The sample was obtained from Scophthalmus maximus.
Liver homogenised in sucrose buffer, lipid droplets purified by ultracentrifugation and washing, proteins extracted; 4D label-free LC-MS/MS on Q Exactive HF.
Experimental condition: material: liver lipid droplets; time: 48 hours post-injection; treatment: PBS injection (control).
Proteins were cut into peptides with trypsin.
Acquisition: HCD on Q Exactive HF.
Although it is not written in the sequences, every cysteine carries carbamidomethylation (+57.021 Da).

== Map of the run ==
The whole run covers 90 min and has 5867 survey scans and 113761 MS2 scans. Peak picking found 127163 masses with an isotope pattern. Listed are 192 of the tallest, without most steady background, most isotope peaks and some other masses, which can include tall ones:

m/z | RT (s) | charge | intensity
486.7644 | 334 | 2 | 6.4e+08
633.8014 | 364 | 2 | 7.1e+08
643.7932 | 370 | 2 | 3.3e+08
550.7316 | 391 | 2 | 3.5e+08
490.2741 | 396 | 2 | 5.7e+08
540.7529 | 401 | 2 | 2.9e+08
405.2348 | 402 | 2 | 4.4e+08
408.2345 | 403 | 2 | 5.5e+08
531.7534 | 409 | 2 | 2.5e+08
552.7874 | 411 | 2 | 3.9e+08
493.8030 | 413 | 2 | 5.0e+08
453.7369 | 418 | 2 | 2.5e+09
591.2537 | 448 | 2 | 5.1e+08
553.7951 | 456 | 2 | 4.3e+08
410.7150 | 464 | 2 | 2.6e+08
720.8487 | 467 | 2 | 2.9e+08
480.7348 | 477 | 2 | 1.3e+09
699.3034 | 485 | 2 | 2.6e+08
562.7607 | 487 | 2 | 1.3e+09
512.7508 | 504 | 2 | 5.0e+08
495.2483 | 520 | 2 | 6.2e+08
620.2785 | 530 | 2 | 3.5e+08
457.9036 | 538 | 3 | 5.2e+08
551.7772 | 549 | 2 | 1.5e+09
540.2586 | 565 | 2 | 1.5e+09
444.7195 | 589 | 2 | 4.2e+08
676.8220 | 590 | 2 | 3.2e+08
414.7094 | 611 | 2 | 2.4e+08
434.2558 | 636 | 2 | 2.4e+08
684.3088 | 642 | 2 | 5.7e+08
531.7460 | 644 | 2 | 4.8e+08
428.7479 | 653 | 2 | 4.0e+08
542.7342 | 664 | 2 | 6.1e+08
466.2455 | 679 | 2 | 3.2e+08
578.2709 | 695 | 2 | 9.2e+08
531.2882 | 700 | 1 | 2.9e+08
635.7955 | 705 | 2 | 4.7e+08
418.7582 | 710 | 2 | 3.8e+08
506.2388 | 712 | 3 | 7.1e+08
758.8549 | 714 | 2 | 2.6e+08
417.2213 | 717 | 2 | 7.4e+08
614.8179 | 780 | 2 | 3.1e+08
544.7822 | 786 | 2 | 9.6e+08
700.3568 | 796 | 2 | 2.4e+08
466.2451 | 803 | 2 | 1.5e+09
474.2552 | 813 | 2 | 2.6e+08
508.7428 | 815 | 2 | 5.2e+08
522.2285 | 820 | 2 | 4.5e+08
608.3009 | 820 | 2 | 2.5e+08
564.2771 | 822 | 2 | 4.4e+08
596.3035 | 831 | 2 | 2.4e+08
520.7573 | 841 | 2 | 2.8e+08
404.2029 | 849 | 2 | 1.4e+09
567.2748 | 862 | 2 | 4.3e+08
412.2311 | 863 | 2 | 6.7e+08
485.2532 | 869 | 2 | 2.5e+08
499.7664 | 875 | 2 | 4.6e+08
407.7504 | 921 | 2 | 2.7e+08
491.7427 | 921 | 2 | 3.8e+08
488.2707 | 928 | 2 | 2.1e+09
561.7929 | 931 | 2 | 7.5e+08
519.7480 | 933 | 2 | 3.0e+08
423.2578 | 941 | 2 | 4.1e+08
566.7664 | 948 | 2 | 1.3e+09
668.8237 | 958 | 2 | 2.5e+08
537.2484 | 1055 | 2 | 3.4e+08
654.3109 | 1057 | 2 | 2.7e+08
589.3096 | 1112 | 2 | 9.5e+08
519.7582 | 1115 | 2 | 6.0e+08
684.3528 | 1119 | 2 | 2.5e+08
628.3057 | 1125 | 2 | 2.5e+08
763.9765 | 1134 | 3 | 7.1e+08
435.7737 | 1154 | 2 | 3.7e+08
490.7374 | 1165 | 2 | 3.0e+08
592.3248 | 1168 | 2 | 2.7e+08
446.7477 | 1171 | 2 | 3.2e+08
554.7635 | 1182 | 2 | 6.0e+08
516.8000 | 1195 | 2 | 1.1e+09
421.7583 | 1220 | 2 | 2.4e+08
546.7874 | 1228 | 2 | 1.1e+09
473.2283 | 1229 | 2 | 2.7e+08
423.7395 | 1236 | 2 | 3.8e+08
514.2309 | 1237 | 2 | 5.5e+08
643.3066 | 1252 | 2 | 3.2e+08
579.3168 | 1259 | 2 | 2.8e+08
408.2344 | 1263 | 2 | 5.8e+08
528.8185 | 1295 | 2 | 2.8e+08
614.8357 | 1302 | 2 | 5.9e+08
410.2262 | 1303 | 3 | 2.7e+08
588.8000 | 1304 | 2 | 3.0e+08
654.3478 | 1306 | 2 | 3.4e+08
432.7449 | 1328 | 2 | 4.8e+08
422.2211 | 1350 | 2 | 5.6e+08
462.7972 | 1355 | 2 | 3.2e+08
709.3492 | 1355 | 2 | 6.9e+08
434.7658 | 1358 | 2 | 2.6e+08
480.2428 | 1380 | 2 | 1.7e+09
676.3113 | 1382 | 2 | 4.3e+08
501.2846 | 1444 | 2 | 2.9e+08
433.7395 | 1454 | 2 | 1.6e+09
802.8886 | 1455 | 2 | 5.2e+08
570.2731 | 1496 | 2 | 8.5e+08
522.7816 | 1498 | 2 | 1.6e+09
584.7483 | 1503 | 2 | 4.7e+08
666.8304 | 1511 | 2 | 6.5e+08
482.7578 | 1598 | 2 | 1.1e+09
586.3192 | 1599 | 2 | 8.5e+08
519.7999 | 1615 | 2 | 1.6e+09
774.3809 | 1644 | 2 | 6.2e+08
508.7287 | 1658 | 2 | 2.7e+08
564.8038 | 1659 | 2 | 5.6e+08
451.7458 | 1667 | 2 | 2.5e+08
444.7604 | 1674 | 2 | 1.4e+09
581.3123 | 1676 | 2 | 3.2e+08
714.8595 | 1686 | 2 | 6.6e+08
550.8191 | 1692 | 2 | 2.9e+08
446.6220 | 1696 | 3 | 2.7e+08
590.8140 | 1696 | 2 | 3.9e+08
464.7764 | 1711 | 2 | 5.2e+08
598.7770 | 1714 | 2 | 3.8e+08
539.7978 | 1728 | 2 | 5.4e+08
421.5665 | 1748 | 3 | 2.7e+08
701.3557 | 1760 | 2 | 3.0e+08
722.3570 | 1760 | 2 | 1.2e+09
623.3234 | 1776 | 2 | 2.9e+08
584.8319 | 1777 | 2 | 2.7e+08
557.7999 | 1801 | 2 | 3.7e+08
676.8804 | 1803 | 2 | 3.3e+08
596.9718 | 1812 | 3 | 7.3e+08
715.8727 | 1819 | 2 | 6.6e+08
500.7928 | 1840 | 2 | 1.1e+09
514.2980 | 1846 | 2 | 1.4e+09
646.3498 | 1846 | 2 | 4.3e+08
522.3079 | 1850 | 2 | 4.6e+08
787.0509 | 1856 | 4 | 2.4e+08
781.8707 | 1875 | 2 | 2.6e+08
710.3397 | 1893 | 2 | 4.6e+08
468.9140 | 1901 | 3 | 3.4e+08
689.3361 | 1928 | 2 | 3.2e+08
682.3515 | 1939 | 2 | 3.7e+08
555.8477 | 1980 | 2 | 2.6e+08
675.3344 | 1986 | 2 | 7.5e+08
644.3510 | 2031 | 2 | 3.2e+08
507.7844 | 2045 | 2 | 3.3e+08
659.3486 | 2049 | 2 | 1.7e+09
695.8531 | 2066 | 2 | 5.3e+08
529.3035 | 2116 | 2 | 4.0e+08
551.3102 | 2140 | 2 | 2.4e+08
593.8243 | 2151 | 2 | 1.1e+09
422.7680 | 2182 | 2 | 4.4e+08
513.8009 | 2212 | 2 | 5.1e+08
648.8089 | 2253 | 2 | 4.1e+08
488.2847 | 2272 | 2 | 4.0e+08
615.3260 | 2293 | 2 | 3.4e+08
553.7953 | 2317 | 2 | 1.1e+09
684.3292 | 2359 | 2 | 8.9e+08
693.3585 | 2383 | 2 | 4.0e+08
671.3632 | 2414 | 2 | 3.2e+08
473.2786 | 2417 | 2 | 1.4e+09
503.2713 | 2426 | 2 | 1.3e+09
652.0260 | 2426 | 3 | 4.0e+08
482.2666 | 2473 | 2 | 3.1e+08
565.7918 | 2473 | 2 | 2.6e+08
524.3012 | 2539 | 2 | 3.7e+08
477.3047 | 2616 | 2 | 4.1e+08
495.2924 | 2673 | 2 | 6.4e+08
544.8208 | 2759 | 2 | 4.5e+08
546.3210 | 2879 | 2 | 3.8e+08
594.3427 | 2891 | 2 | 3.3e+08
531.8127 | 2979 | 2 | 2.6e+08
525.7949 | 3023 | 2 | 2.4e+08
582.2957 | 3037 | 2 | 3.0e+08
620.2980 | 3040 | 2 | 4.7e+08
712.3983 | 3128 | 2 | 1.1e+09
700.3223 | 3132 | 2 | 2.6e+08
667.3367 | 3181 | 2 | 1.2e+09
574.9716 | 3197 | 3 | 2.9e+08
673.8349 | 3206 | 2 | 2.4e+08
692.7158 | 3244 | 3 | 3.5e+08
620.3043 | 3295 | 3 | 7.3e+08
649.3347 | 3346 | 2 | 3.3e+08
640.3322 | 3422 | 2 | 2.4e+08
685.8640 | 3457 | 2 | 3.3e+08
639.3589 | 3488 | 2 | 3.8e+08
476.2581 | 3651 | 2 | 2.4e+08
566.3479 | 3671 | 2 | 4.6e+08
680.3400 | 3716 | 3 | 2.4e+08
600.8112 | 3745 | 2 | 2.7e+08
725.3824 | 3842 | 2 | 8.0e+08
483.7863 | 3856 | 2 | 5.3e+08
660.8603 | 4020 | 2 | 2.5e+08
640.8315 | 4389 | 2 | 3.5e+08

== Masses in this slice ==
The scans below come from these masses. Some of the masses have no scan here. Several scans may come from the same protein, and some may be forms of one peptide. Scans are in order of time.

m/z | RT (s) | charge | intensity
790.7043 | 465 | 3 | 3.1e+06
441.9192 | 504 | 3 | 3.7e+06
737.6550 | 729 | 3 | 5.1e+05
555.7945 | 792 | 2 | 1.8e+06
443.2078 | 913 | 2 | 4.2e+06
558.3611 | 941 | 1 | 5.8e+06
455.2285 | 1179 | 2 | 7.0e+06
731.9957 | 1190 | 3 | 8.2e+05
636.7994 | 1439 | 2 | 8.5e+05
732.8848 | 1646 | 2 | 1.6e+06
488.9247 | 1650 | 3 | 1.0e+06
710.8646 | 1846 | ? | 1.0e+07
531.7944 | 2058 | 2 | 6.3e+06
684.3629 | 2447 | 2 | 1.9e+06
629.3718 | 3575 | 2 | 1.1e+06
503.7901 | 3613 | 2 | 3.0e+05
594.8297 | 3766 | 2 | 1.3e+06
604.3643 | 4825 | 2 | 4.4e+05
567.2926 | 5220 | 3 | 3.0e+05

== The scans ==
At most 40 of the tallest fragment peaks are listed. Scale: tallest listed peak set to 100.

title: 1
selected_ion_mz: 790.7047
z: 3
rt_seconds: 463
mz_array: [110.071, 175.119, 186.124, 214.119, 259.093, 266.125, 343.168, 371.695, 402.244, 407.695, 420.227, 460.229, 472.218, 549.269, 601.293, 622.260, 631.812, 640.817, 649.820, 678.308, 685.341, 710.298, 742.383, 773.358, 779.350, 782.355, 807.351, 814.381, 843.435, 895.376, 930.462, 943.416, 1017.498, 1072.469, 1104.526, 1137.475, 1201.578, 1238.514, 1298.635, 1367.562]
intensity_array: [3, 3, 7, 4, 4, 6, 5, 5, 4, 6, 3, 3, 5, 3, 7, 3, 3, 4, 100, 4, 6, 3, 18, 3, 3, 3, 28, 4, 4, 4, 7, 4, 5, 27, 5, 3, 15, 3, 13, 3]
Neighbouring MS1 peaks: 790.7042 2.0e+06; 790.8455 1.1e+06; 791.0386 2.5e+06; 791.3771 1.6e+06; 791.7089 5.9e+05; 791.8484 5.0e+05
Peptide candidates: {"HQPPPQEEEPPSSSTPQDVQR": "confident, 99%"}
From: DUF1279 domain-containing protein (F2P81_025106, A0A6A4RW49)
Explained peaks:
y1: 175.119
y3: 402.244
y6: 742.383
y6^2: 371.695
y7: 843.435
y8: 930.462
y9: 1017.498
y10: 1104.526
y11: 1201.578
y11^2: 601.293
y12: 1298.635
y12^2: 649.820
b2: 266.125
b4: 460.229
b6: 685.341
b7: 814.381
b7^2: 407.695
b8^2: 472.218
b9: 1072.469
y12-18^2: 640.817
int(EE): 259.093
int(QPPP): 420.227
int(PPPQE): 549.269
int(PPPQEE): 678.308
int(PPQEEE): 710.298
imm. H: 110.071

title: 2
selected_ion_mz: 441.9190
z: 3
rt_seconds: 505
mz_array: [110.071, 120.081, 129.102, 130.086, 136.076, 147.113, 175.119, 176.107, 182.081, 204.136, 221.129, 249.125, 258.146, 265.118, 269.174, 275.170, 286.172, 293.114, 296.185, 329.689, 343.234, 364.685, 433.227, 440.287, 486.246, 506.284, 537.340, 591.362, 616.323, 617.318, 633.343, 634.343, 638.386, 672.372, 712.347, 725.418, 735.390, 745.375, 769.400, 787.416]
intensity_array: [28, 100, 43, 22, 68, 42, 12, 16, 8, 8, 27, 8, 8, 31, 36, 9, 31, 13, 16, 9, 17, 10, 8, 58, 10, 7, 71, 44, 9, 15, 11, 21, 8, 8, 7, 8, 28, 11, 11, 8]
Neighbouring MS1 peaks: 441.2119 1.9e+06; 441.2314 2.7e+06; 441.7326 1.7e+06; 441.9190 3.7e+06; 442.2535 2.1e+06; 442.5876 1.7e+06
Peptide candidates: {"KHGYLSTPPPVK": "confident, 99%"}
From: DUF1279 domain-containing protein (F2P81_025106, A0A6A4RW49)
Explained peaks:
y1: 147.113
y3: 343.234
y4: 440.287
y5: 537.340
y5^2: 269.174
y6: 638.386
y7: 725.418
b4: 486.246
b7: 787.416
y1-18: 129.102
y1-17: 130.086
b7-18: 769.400
imm. H: 110.071
imm. Y: 136.076

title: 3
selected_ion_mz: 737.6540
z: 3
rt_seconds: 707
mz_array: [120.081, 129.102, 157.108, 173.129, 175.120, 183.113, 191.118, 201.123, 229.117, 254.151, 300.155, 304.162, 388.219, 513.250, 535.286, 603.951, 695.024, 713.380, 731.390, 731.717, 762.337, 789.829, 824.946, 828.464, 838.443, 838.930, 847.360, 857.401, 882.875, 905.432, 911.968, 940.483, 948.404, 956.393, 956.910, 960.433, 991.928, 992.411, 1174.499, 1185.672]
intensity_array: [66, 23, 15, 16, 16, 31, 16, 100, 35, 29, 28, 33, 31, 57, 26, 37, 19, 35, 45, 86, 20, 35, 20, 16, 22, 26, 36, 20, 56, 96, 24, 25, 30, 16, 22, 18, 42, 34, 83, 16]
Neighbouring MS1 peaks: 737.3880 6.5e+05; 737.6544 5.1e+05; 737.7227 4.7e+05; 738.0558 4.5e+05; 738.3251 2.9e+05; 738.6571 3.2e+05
Peptide candidates: {"EVAFAN[Deamidated]M[Oxidation]KEPEGETNQDER": "confident, 98%"}
From: Gamma-glutamyl carboxylase (ggcx, A0A8D3D455)
Explained peaks:
y1: 175.120
y2: 304.162
y6: 762.337
y8: 948.404
y10: 1174.499
y13^2: 789.829
y14^2: 847.360
y15^2: 882.875
y16^2: 956.393
y17^2: 991.928
b2: 229.117
b3: 300.155
y1-18: 157.108
a2: 201.123
imm. F: 120.081

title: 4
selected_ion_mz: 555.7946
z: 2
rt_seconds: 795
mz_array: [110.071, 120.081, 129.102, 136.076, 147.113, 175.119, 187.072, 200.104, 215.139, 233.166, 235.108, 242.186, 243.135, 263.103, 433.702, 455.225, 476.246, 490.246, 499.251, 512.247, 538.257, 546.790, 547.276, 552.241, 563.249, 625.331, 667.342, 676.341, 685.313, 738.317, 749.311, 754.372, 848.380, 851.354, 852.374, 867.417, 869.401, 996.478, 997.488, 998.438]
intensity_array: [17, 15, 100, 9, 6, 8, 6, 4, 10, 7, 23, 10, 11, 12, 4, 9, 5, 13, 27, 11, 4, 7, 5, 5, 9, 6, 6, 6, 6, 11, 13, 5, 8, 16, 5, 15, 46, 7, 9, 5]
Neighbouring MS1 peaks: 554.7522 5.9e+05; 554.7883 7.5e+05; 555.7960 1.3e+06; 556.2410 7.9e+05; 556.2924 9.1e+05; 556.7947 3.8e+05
Peptide candidates: {"LKDEIGHGEL": "confident, 99%"}
From: Gamma-glutamyl carboxylase (ggcx, A0A8D3D455)
Explained peaks:
y4: 455.225
y5: 512.247
y6: 625.331
y7: 754.372
y8: 869.401
y9: 997.488
y9^2: 499.251
b2: 242.186
b9^2: 490.246
y2-18: 243.135
parent-18^2: 546.790
parent-17^2: 547.276
imm. H: 110.071

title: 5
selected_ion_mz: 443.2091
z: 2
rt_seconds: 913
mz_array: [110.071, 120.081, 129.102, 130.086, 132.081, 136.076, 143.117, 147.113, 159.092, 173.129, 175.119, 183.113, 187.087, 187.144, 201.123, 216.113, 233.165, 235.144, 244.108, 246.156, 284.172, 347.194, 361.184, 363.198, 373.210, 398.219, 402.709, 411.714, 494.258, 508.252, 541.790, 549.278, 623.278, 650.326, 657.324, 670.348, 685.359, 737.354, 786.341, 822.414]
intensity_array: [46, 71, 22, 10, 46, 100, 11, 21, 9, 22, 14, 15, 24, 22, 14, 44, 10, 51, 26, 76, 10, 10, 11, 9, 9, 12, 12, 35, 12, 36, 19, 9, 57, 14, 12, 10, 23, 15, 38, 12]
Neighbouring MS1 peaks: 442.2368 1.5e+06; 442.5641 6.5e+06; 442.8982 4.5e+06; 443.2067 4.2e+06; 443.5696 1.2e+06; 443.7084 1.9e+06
Peptide candidates: {"FTEFDAR": "leaning, 65%"}
From: DNA helicase (chd1, A0A8D3A2L4), if the peptide is right
Explained peaks:
y1: 175.119
y2: 246.156
y3: 361.184
y4: 508.252
imm. F: 120.081

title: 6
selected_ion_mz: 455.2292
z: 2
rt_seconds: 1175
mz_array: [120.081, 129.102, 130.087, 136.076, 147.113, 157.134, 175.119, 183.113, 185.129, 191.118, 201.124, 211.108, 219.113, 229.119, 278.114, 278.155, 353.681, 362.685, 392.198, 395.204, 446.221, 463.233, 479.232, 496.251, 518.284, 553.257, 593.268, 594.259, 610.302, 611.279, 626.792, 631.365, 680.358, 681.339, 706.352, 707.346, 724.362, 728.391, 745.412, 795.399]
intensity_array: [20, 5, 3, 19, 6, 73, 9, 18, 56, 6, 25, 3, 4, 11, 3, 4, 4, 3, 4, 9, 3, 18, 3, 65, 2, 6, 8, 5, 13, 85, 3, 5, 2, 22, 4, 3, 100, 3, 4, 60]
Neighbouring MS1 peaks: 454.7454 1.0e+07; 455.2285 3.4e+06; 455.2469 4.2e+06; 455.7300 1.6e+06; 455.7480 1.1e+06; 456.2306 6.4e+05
Peptide candidates: {"EVAFANMK": "confident, 99%"}
From: Gamma-glutamyl carboxylase (ggcx, A0A8D3D455)
Explained peaks:
y1: 147.113
y2: 278.155
y3: 392.198
y4: 463.233
y5: 610.302
y6: 681.339
b2: 229.119
y1-18: 129.102
y1-17: 130.087
b2-18: 211.108
a2: 201.124
parent-18^2: 446.221
imm. F: 120.081
Further peaks fit a co-eluting peptide: LAIDTGYR, charge 2, m/z 454.75; its peaks: y1 175.119, b2 185.129, y3 395.204, y4 496.251, y5 611.279, y6 724.362, y7 795.399

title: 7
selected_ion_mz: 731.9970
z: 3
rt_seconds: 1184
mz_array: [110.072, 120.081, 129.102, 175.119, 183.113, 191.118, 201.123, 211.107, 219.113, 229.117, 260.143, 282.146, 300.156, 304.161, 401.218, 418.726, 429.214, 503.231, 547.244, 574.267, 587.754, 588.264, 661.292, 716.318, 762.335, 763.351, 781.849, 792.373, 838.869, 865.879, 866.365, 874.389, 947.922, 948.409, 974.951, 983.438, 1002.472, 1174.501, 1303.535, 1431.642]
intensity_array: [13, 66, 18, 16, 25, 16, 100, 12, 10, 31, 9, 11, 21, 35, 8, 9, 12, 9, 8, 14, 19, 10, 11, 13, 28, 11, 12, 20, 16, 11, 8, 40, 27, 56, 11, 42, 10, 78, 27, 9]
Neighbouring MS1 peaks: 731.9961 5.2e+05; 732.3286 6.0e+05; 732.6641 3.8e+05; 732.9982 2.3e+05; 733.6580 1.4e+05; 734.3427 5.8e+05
Against scan 3, this peptide measures about 16.97 Da lighter. The peaks in common include that scan's b2, b3, y1, y2, y6, y8 and y10. Moved by the same mass, divided by the ion's charge: scan 3's y14^2 to 838.869, y15^2 to 874.389, y16^2 to 947.922, y17^2 to 983.438.
Peptide candidates: {"EVAFANMKEPEGETNQDER": "confident, 99%"}
From: Gamma-glutamyl carboxylase (ggcx, A0A8D3D455)
Explained peaks:
y1: 175.119
y2: 304.161
y4: 547.244
y5: 661.292
y6: 762.335
y8: 948.409
y10: 1174.501
y10^2: 587.754
y11: 1303.535
y12: 1431.642
y12^2: 716.318
y13^2: 781.849
y14^2: 838.869
y15^2: 874.389
y16^2: 947.922
y17^2: 983.438
b2: 229.117
b3: 300.156
b7: 763.351
y15-17^2: 865.879
b2-18: 211.107
b3-18: 282.146
b4-18: 429.214
b9-18: 1002.472
a2: 201.123
int(AF-28): 191.118
int(AF): 219.113
int(MK): 260.143
int(NMKE): 503.231
imm. F: 120.081

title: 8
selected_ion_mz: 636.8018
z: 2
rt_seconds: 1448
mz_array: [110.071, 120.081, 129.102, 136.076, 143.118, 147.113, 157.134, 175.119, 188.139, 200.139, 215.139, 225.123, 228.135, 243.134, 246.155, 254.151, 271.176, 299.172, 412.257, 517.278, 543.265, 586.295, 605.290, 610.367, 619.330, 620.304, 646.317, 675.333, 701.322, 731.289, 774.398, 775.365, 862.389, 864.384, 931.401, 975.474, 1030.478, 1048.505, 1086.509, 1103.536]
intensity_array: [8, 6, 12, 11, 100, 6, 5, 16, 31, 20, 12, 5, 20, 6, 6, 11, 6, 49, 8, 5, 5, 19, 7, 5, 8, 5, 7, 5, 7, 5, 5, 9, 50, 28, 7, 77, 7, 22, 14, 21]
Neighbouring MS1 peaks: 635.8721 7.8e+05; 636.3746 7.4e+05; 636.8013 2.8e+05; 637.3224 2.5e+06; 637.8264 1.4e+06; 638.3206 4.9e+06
Peptide candidates: {"EIVSIYCM[Oxidation]NK": "leaning, 75%"}
From: Beta-2-glycoprotein 1 (APOH, A0A8D3B7K5), if the peptide is right
Explained peaks:
y1: 147.113
y5: 731.289
y7: 931.401
y8: 1030.478
b2: 243.134
y1-18: 129.102
b2-18: 225.123
a2: 215.139
imm. Y: 136.076

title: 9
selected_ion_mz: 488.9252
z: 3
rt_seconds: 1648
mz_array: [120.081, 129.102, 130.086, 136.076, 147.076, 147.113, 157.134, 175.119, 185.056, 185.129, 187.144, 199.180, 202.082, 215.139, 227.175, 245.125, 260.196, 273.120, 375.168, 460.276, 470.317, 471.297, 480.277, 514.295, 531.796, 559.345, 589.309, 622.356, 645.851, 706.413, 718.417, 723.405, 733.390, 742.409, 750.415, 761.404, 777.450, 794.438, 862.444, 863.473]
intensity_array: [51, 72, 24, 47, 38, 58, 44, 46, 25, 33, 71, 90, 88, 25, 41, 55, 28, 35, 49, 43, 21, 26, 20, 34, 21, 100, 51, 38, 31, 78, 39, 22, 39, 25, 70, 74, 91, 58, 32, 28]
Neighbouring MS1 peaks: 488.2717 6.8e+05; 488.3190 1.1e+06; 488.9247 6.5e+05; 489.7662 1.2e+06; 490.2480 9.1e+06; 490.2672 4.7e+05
Peptide candidates: {"SSLDSEKPFVLDK": "fairly confident, 90%"}
From: 3-hydroxyisobutyryl-CoA hydrolase (SMAX5B_007126, A0A2U9C7Q6)
Explained peaks:
y1: 147.113
y6: 718.417
y9^2: 531.796
y10^2: 589.309
y11^2: 645.851
y1-18: 129.102
y1-17: 130.086
a2: 147.076
imm. F: 120.081
Further peaks fit a co-eluting peptide: SNAFVAELK, charge 2, m/z 489.77; its peaks: b2 202.082, y2 260.196, b3 273.120, y4 460.276, y5 559.345, y6 706.413, y7 777.450

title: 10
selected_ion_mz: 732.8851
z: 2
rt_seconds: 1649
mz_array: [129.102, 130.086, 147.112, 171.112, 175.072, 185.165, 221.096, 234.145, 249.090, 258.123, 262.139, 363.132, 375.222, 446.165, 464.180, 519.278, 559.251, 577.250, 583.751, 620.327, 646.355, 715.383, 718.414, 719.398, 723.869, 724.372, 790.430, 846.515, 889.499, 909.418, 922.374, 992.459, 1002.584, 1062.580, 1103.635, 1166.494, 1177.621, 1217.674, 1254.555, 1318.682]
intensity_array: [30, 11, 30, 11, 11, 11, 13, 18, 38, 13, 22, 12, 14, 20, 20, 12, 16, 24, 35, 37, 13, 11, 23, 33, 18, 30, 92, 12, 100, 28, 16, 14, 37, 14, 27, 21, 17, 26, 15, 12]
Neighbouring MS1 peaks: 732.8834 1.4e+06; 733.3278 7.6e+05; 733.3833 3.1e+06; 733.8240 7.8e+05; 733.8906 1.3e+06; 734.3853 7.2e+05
Peptide candidates: {"SSLDSEKPFVLDK": "confident, 99%"}
From: 3-hydroxyisobutyryl-CoA hydrolase (SMAX5B_007126, A0A2U9C7Q6)
Explained peaks:
y1: 147.112
y2: 262.139
y3: 375.222
y6: 718.414
y7: 846.515
y9: 1062.580
y10: 1177.621
b2: 175.072
y1-18: 129.102
y1-17: 130.086
parent-18^2: 723.869
parent-17^2: 724.372
Further peaks fit a co-eluting peptide: M[Oxidation]TNTLVAVTGSEVK, charge 2, m/z 733.38; its peaks: b2 249.090, b3 363.132, b4 464.180, y5 519.278, y6 620.327, y7 719.398, y8 790.430, y9 889.499, y10 1002.584, y11 1103.635, y12 1217.674

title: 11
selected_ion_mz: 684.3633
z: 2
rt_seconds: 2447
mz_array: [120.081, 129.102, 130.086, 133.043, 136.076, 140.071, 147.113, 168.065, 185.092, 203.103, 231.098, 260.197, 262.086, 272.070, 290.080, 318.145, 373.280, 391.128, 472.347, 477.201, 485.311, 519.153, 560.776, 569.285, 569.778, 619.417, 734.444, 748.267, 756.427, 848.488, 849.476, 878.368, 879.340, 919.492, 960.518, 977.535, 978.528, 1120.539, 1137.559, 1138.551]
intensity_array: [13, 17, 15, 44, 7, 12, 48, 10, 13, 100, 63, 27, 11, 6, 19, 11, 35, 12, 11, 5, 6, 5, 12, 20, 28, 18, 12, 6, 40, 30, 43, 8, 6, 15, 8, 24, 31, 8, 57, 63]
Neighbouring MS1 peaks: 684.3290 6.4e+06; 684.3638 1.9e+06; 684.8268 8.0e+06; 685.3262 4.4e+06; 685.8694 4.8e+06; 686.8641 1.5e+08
Peptide candidates: {"FSTLYPSSPLAGK": "fairly confident, 90%"}
From: 3-hydroxyisobutyryl-CoA hydrolase (SMAX5B_007126, A0A2U9C7Q6)
Explained peaks:
y1: 147.113
y5: 485.311
y8: 756.427
y9: 919.492
y1-18: 129.102
y1-17: 130.086
b3-18: 318.145
imm. F: 120.081
imm. Y: 136.076
Further peaks fit a co-eluting peptide: TECENDFVLIK, charge 2, m/z 684.33; its peaks: b2 231.098, y2 260.197, y3 373.280, b3 391.128, y4 472.347, y5 619.417, y6 734.444, y7 848.488, y8 977.535, y9 1137.559

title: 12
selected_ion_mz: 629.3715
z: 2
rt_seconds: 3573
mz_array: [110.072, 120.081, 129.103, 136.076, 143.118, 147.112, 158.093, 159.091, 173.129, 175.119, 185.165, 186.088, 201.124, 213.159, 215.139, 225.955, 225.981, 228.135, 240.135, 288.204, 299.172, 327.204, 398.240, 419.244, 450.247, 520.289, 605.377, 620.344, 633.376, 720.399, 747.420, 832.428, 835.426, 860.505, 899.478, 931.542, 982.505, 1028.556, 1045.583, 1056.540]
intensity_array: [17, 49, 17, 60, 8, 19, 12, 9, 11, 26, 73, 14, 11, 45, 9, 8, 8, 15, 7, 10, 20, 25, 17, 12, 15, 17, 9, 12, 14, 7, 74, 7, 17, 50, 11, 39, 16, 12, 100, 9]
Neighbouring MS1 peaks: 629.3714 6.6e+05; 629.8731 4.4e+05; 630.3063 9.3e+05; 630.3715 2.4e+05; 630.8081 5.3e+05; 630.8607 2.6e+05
Peptide candidates: {"VLNALNLTMIR": "confident, 99%"}
From: 3-hydroxyisobutyryl-CoA hydrolase (SMAX5B_007126, A0A2U9C7Q6)
Explained peaks:
y1: 175.119
y2: 288.204
y3: 419.244
y4: 520.289
y5: 633.376
y6: 747.420
y7: 860.505
y8: 931.542
y9: 1045.583
b2: 213.159
b3: 327.204
b4: 398.240
y1-17: 158.093
y9-17: 1028.556
a2: 185.165
int(NA): 186.088
int(LT): 215.139
int(LN): 228.135
int(LNA): 299.172

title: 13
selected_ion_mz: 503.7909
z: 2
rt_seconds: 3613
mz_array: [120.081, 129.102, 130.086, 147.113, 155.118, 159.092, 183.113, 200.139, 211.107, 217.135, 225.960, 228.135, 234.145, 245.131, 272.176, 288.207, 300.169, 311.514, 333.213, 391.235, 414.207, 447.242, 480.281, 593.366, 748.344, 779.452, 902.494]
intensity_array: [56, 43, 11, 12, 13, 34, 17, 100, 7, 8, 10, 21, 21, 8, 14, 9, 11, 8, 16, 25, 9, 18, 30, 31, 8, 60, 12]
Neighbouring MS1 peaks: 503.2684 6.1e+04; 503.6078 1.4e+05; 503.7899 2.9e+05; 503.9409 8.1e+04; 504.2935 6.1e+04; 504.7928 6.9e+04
Peptide candidates: {"NLWIFVSK": "confident, 99%"}
From: DNA helicase (chd1, A0A8D3A2L4)
Explained peaks:
y1: 147.113
y2: 234.145
y3: 333.213
y4: 480.281
y5: 593.366
y6: 779.452
b2: 228.135
y1-18: 129.102
y1-17: 130.086
b2-17: 211.107
a2: 200.139
int(LW-28): 272.176
int(LW): 300.169
int(WIF): 447.242
imm. F: 120.081
imm. W: 159.092

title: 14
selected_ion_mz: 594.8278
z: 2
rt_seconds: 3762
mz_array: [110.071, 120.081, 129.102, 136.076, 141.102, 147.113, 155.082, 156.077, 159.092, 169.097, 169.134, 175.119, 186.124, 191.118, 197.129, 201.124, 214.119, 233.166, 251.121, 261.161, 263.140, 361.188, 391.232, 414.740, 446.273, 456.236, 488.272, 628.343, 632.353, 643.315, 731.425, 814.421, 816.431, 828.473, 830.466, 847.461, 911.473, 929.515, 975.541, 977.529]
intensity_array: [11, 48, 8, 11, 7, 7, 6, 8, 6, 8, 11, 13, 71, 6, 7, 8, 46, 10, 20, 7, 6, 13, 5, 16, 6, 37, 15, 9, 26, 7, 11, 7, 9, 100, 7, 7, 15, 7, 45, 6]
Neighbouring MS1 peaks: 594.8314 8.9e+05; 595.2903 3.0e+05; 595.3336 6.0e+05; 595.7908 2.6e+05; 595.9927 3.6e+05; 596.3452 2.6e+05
Peptide candidates: {"NVFPVWTLGR": "fairly confident, 95%"}
From: 3-hydroxyisobutyryl-CoA hydrolase (SMAX5B_007126, A0A2U9C7Q6)
Explained peaks:
y1: 175.119
y4: 446.273
y5: 632.353
y6: 731.425
y7: 828.473
y7^2: 414.740
y8: 975.541
y8^2: 488.272
b2: 214.119
b3: 361.188
a2: 186.124
int(PV-28): 169.134
int(PV): 197.129
imm. F: 120.081
imm. W: 159.092

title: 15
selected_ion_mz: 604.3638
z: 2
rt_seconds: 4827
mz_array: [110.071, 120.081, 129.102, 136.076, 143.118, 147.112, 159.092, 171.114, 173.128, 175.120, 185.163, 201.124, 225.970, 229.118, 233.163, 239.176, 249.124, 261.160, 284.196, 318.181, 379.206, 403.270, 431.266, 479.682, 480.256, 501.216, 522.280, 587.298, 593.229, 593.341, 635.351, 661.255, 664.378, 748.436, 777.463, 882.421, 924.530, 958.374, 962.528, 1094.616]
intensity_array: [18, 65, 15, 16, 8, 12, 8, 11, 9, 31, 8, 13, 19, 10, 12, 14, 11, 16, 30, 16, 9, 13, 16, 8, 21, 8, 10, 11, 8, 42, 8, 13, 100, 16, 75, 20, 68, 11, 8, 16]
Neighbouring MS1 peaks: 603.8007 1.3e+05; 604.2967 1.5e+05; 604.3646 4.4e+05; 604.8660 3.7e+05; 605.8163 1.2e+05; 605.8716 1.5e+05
Peptide candidates: {"LGLFLALTGFR": "confident, 99%"}
From: 3-hydroxyisobutyryl-CoA hydrolase (SMAX5B_007126, A0A2U9C7Q6)
Explained peaks:
y1: 175.120
y3: 379.206
y4: 480.256
y5: 593.341
y6: 664.378
y7: 777.463
y8: 924.530
b2: 171.114
b3: 284.196
b4: 431.266
a2: 143.118
a4: 403.270
int(LF-28): 233.163
int(LF): 261.160
int(GLF): 318.181
imm. F: 120.081

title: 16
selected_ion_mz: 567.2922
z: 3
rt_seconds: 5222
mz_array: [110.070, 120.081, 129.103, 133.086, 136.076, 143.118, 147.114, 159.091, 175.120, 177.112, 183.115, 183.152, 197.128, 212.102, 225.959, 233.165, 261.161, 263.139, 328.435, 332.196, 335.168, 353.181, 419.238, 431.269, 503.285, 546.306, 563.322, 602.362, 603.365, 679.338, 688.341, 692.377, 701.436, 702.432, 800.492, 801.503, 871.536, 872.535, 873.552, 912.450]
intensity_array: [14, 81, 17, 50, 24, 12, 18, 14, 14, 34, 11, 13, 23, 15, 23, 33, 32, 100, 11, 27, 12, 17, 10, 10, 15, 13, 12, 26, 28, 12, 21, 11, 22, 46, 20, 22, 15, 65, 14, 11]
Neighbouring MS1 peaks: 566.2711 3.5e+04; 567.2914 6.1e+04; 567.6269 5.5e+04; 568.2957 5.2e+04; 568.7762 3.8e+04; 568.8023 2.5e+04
Peptide candidates: not identified

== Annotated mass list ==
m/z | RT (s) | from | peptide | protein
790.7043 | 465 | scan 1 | HQPPPQEEEPPSSSTPQDVQR | DUF1279 domain-containing protein (A0A6A4RW49)
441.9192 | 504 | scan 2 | KHGYLSTPPPVK | DUF1279 domain-containing protein (A0A6A4RW49)
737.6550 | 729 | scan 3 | EVAFAN[Deamidated]M[Oxidation]KEPEGETNQDER | ggcx
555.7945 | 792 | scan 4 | LKDEIGHGEL | ggcx
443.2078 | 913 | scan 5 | FTEFDAR (uncertain) | chd1, if the peptide is right
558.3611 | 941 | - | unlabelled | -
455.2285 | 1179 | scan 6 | EVAFANMK | ggcx
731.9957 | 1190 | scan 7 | EVAFANMKEPEGETNQDER | ggcx
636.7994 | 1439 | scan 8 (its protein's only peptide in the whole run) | EIVSIYCM[Oxidation]NK (uncertain) | APOH, if the peptide is right (rests on one peptide)
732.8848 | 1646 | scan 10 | SSLDSEKPFVLDK | 3-hydroxyisobutyryl-CoA hydrolase (A0A2U9C7Q6)
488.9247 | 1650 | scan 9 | SSLDSEKPFVLDK | 3-hydroxyisobutyryl-CoA hydrolase (A0A2U9C7Q6)
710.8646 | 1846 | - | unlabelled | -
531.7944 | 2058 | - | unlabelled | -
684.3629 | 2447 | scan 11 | FSTLYPSSPLAGK | 3-hydroxyisobutyryl-CoA hydrolase (A0A2U9C7Q6)
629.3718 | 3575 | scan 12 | VLNALNLTMIR | 3-hydroxyisobutyryl-CoA hydrolase (A0A2U9C7Q6)
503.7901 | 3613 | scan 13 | NLWIFVSK | chd1
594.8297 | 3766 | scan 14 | NVFPVWTLGR | 3-hydroxyisobutyryl-CoA hydrolase (A0A2U9C7Q6)
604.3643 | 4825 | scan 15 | LGLFLALTGFR | 3-hydroxyisobutyryl-CoA hydrolase (A0A2U9C7Q6)
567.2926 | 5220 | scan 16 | unlabelled | -

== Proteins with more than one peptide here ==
- Scans 1 and 2: 2 peptides of DUF1279 domain-containing protein (F2P81_025106, A0A6A4RW49). These scans cover residues 69-89 and 205-216 of its 282 residues.
- Scans 3, 4, 6 and 7: 3 peptides of Gamma-glutamyl carboxylase (ggcx, A0A8D3D455). These scans cover residues 742-770 of its 770 residues.
- Scans 9, 10, 11, 12, 14 and 15: 5 peptides of 3-hydroxyisobutyryl-CoA hydrolase (SMAX5B_007126, A0A2U9C7Q6). These scans cover residues 492-514, 693-703, 828-838 and 888-900 of its 1023 residues.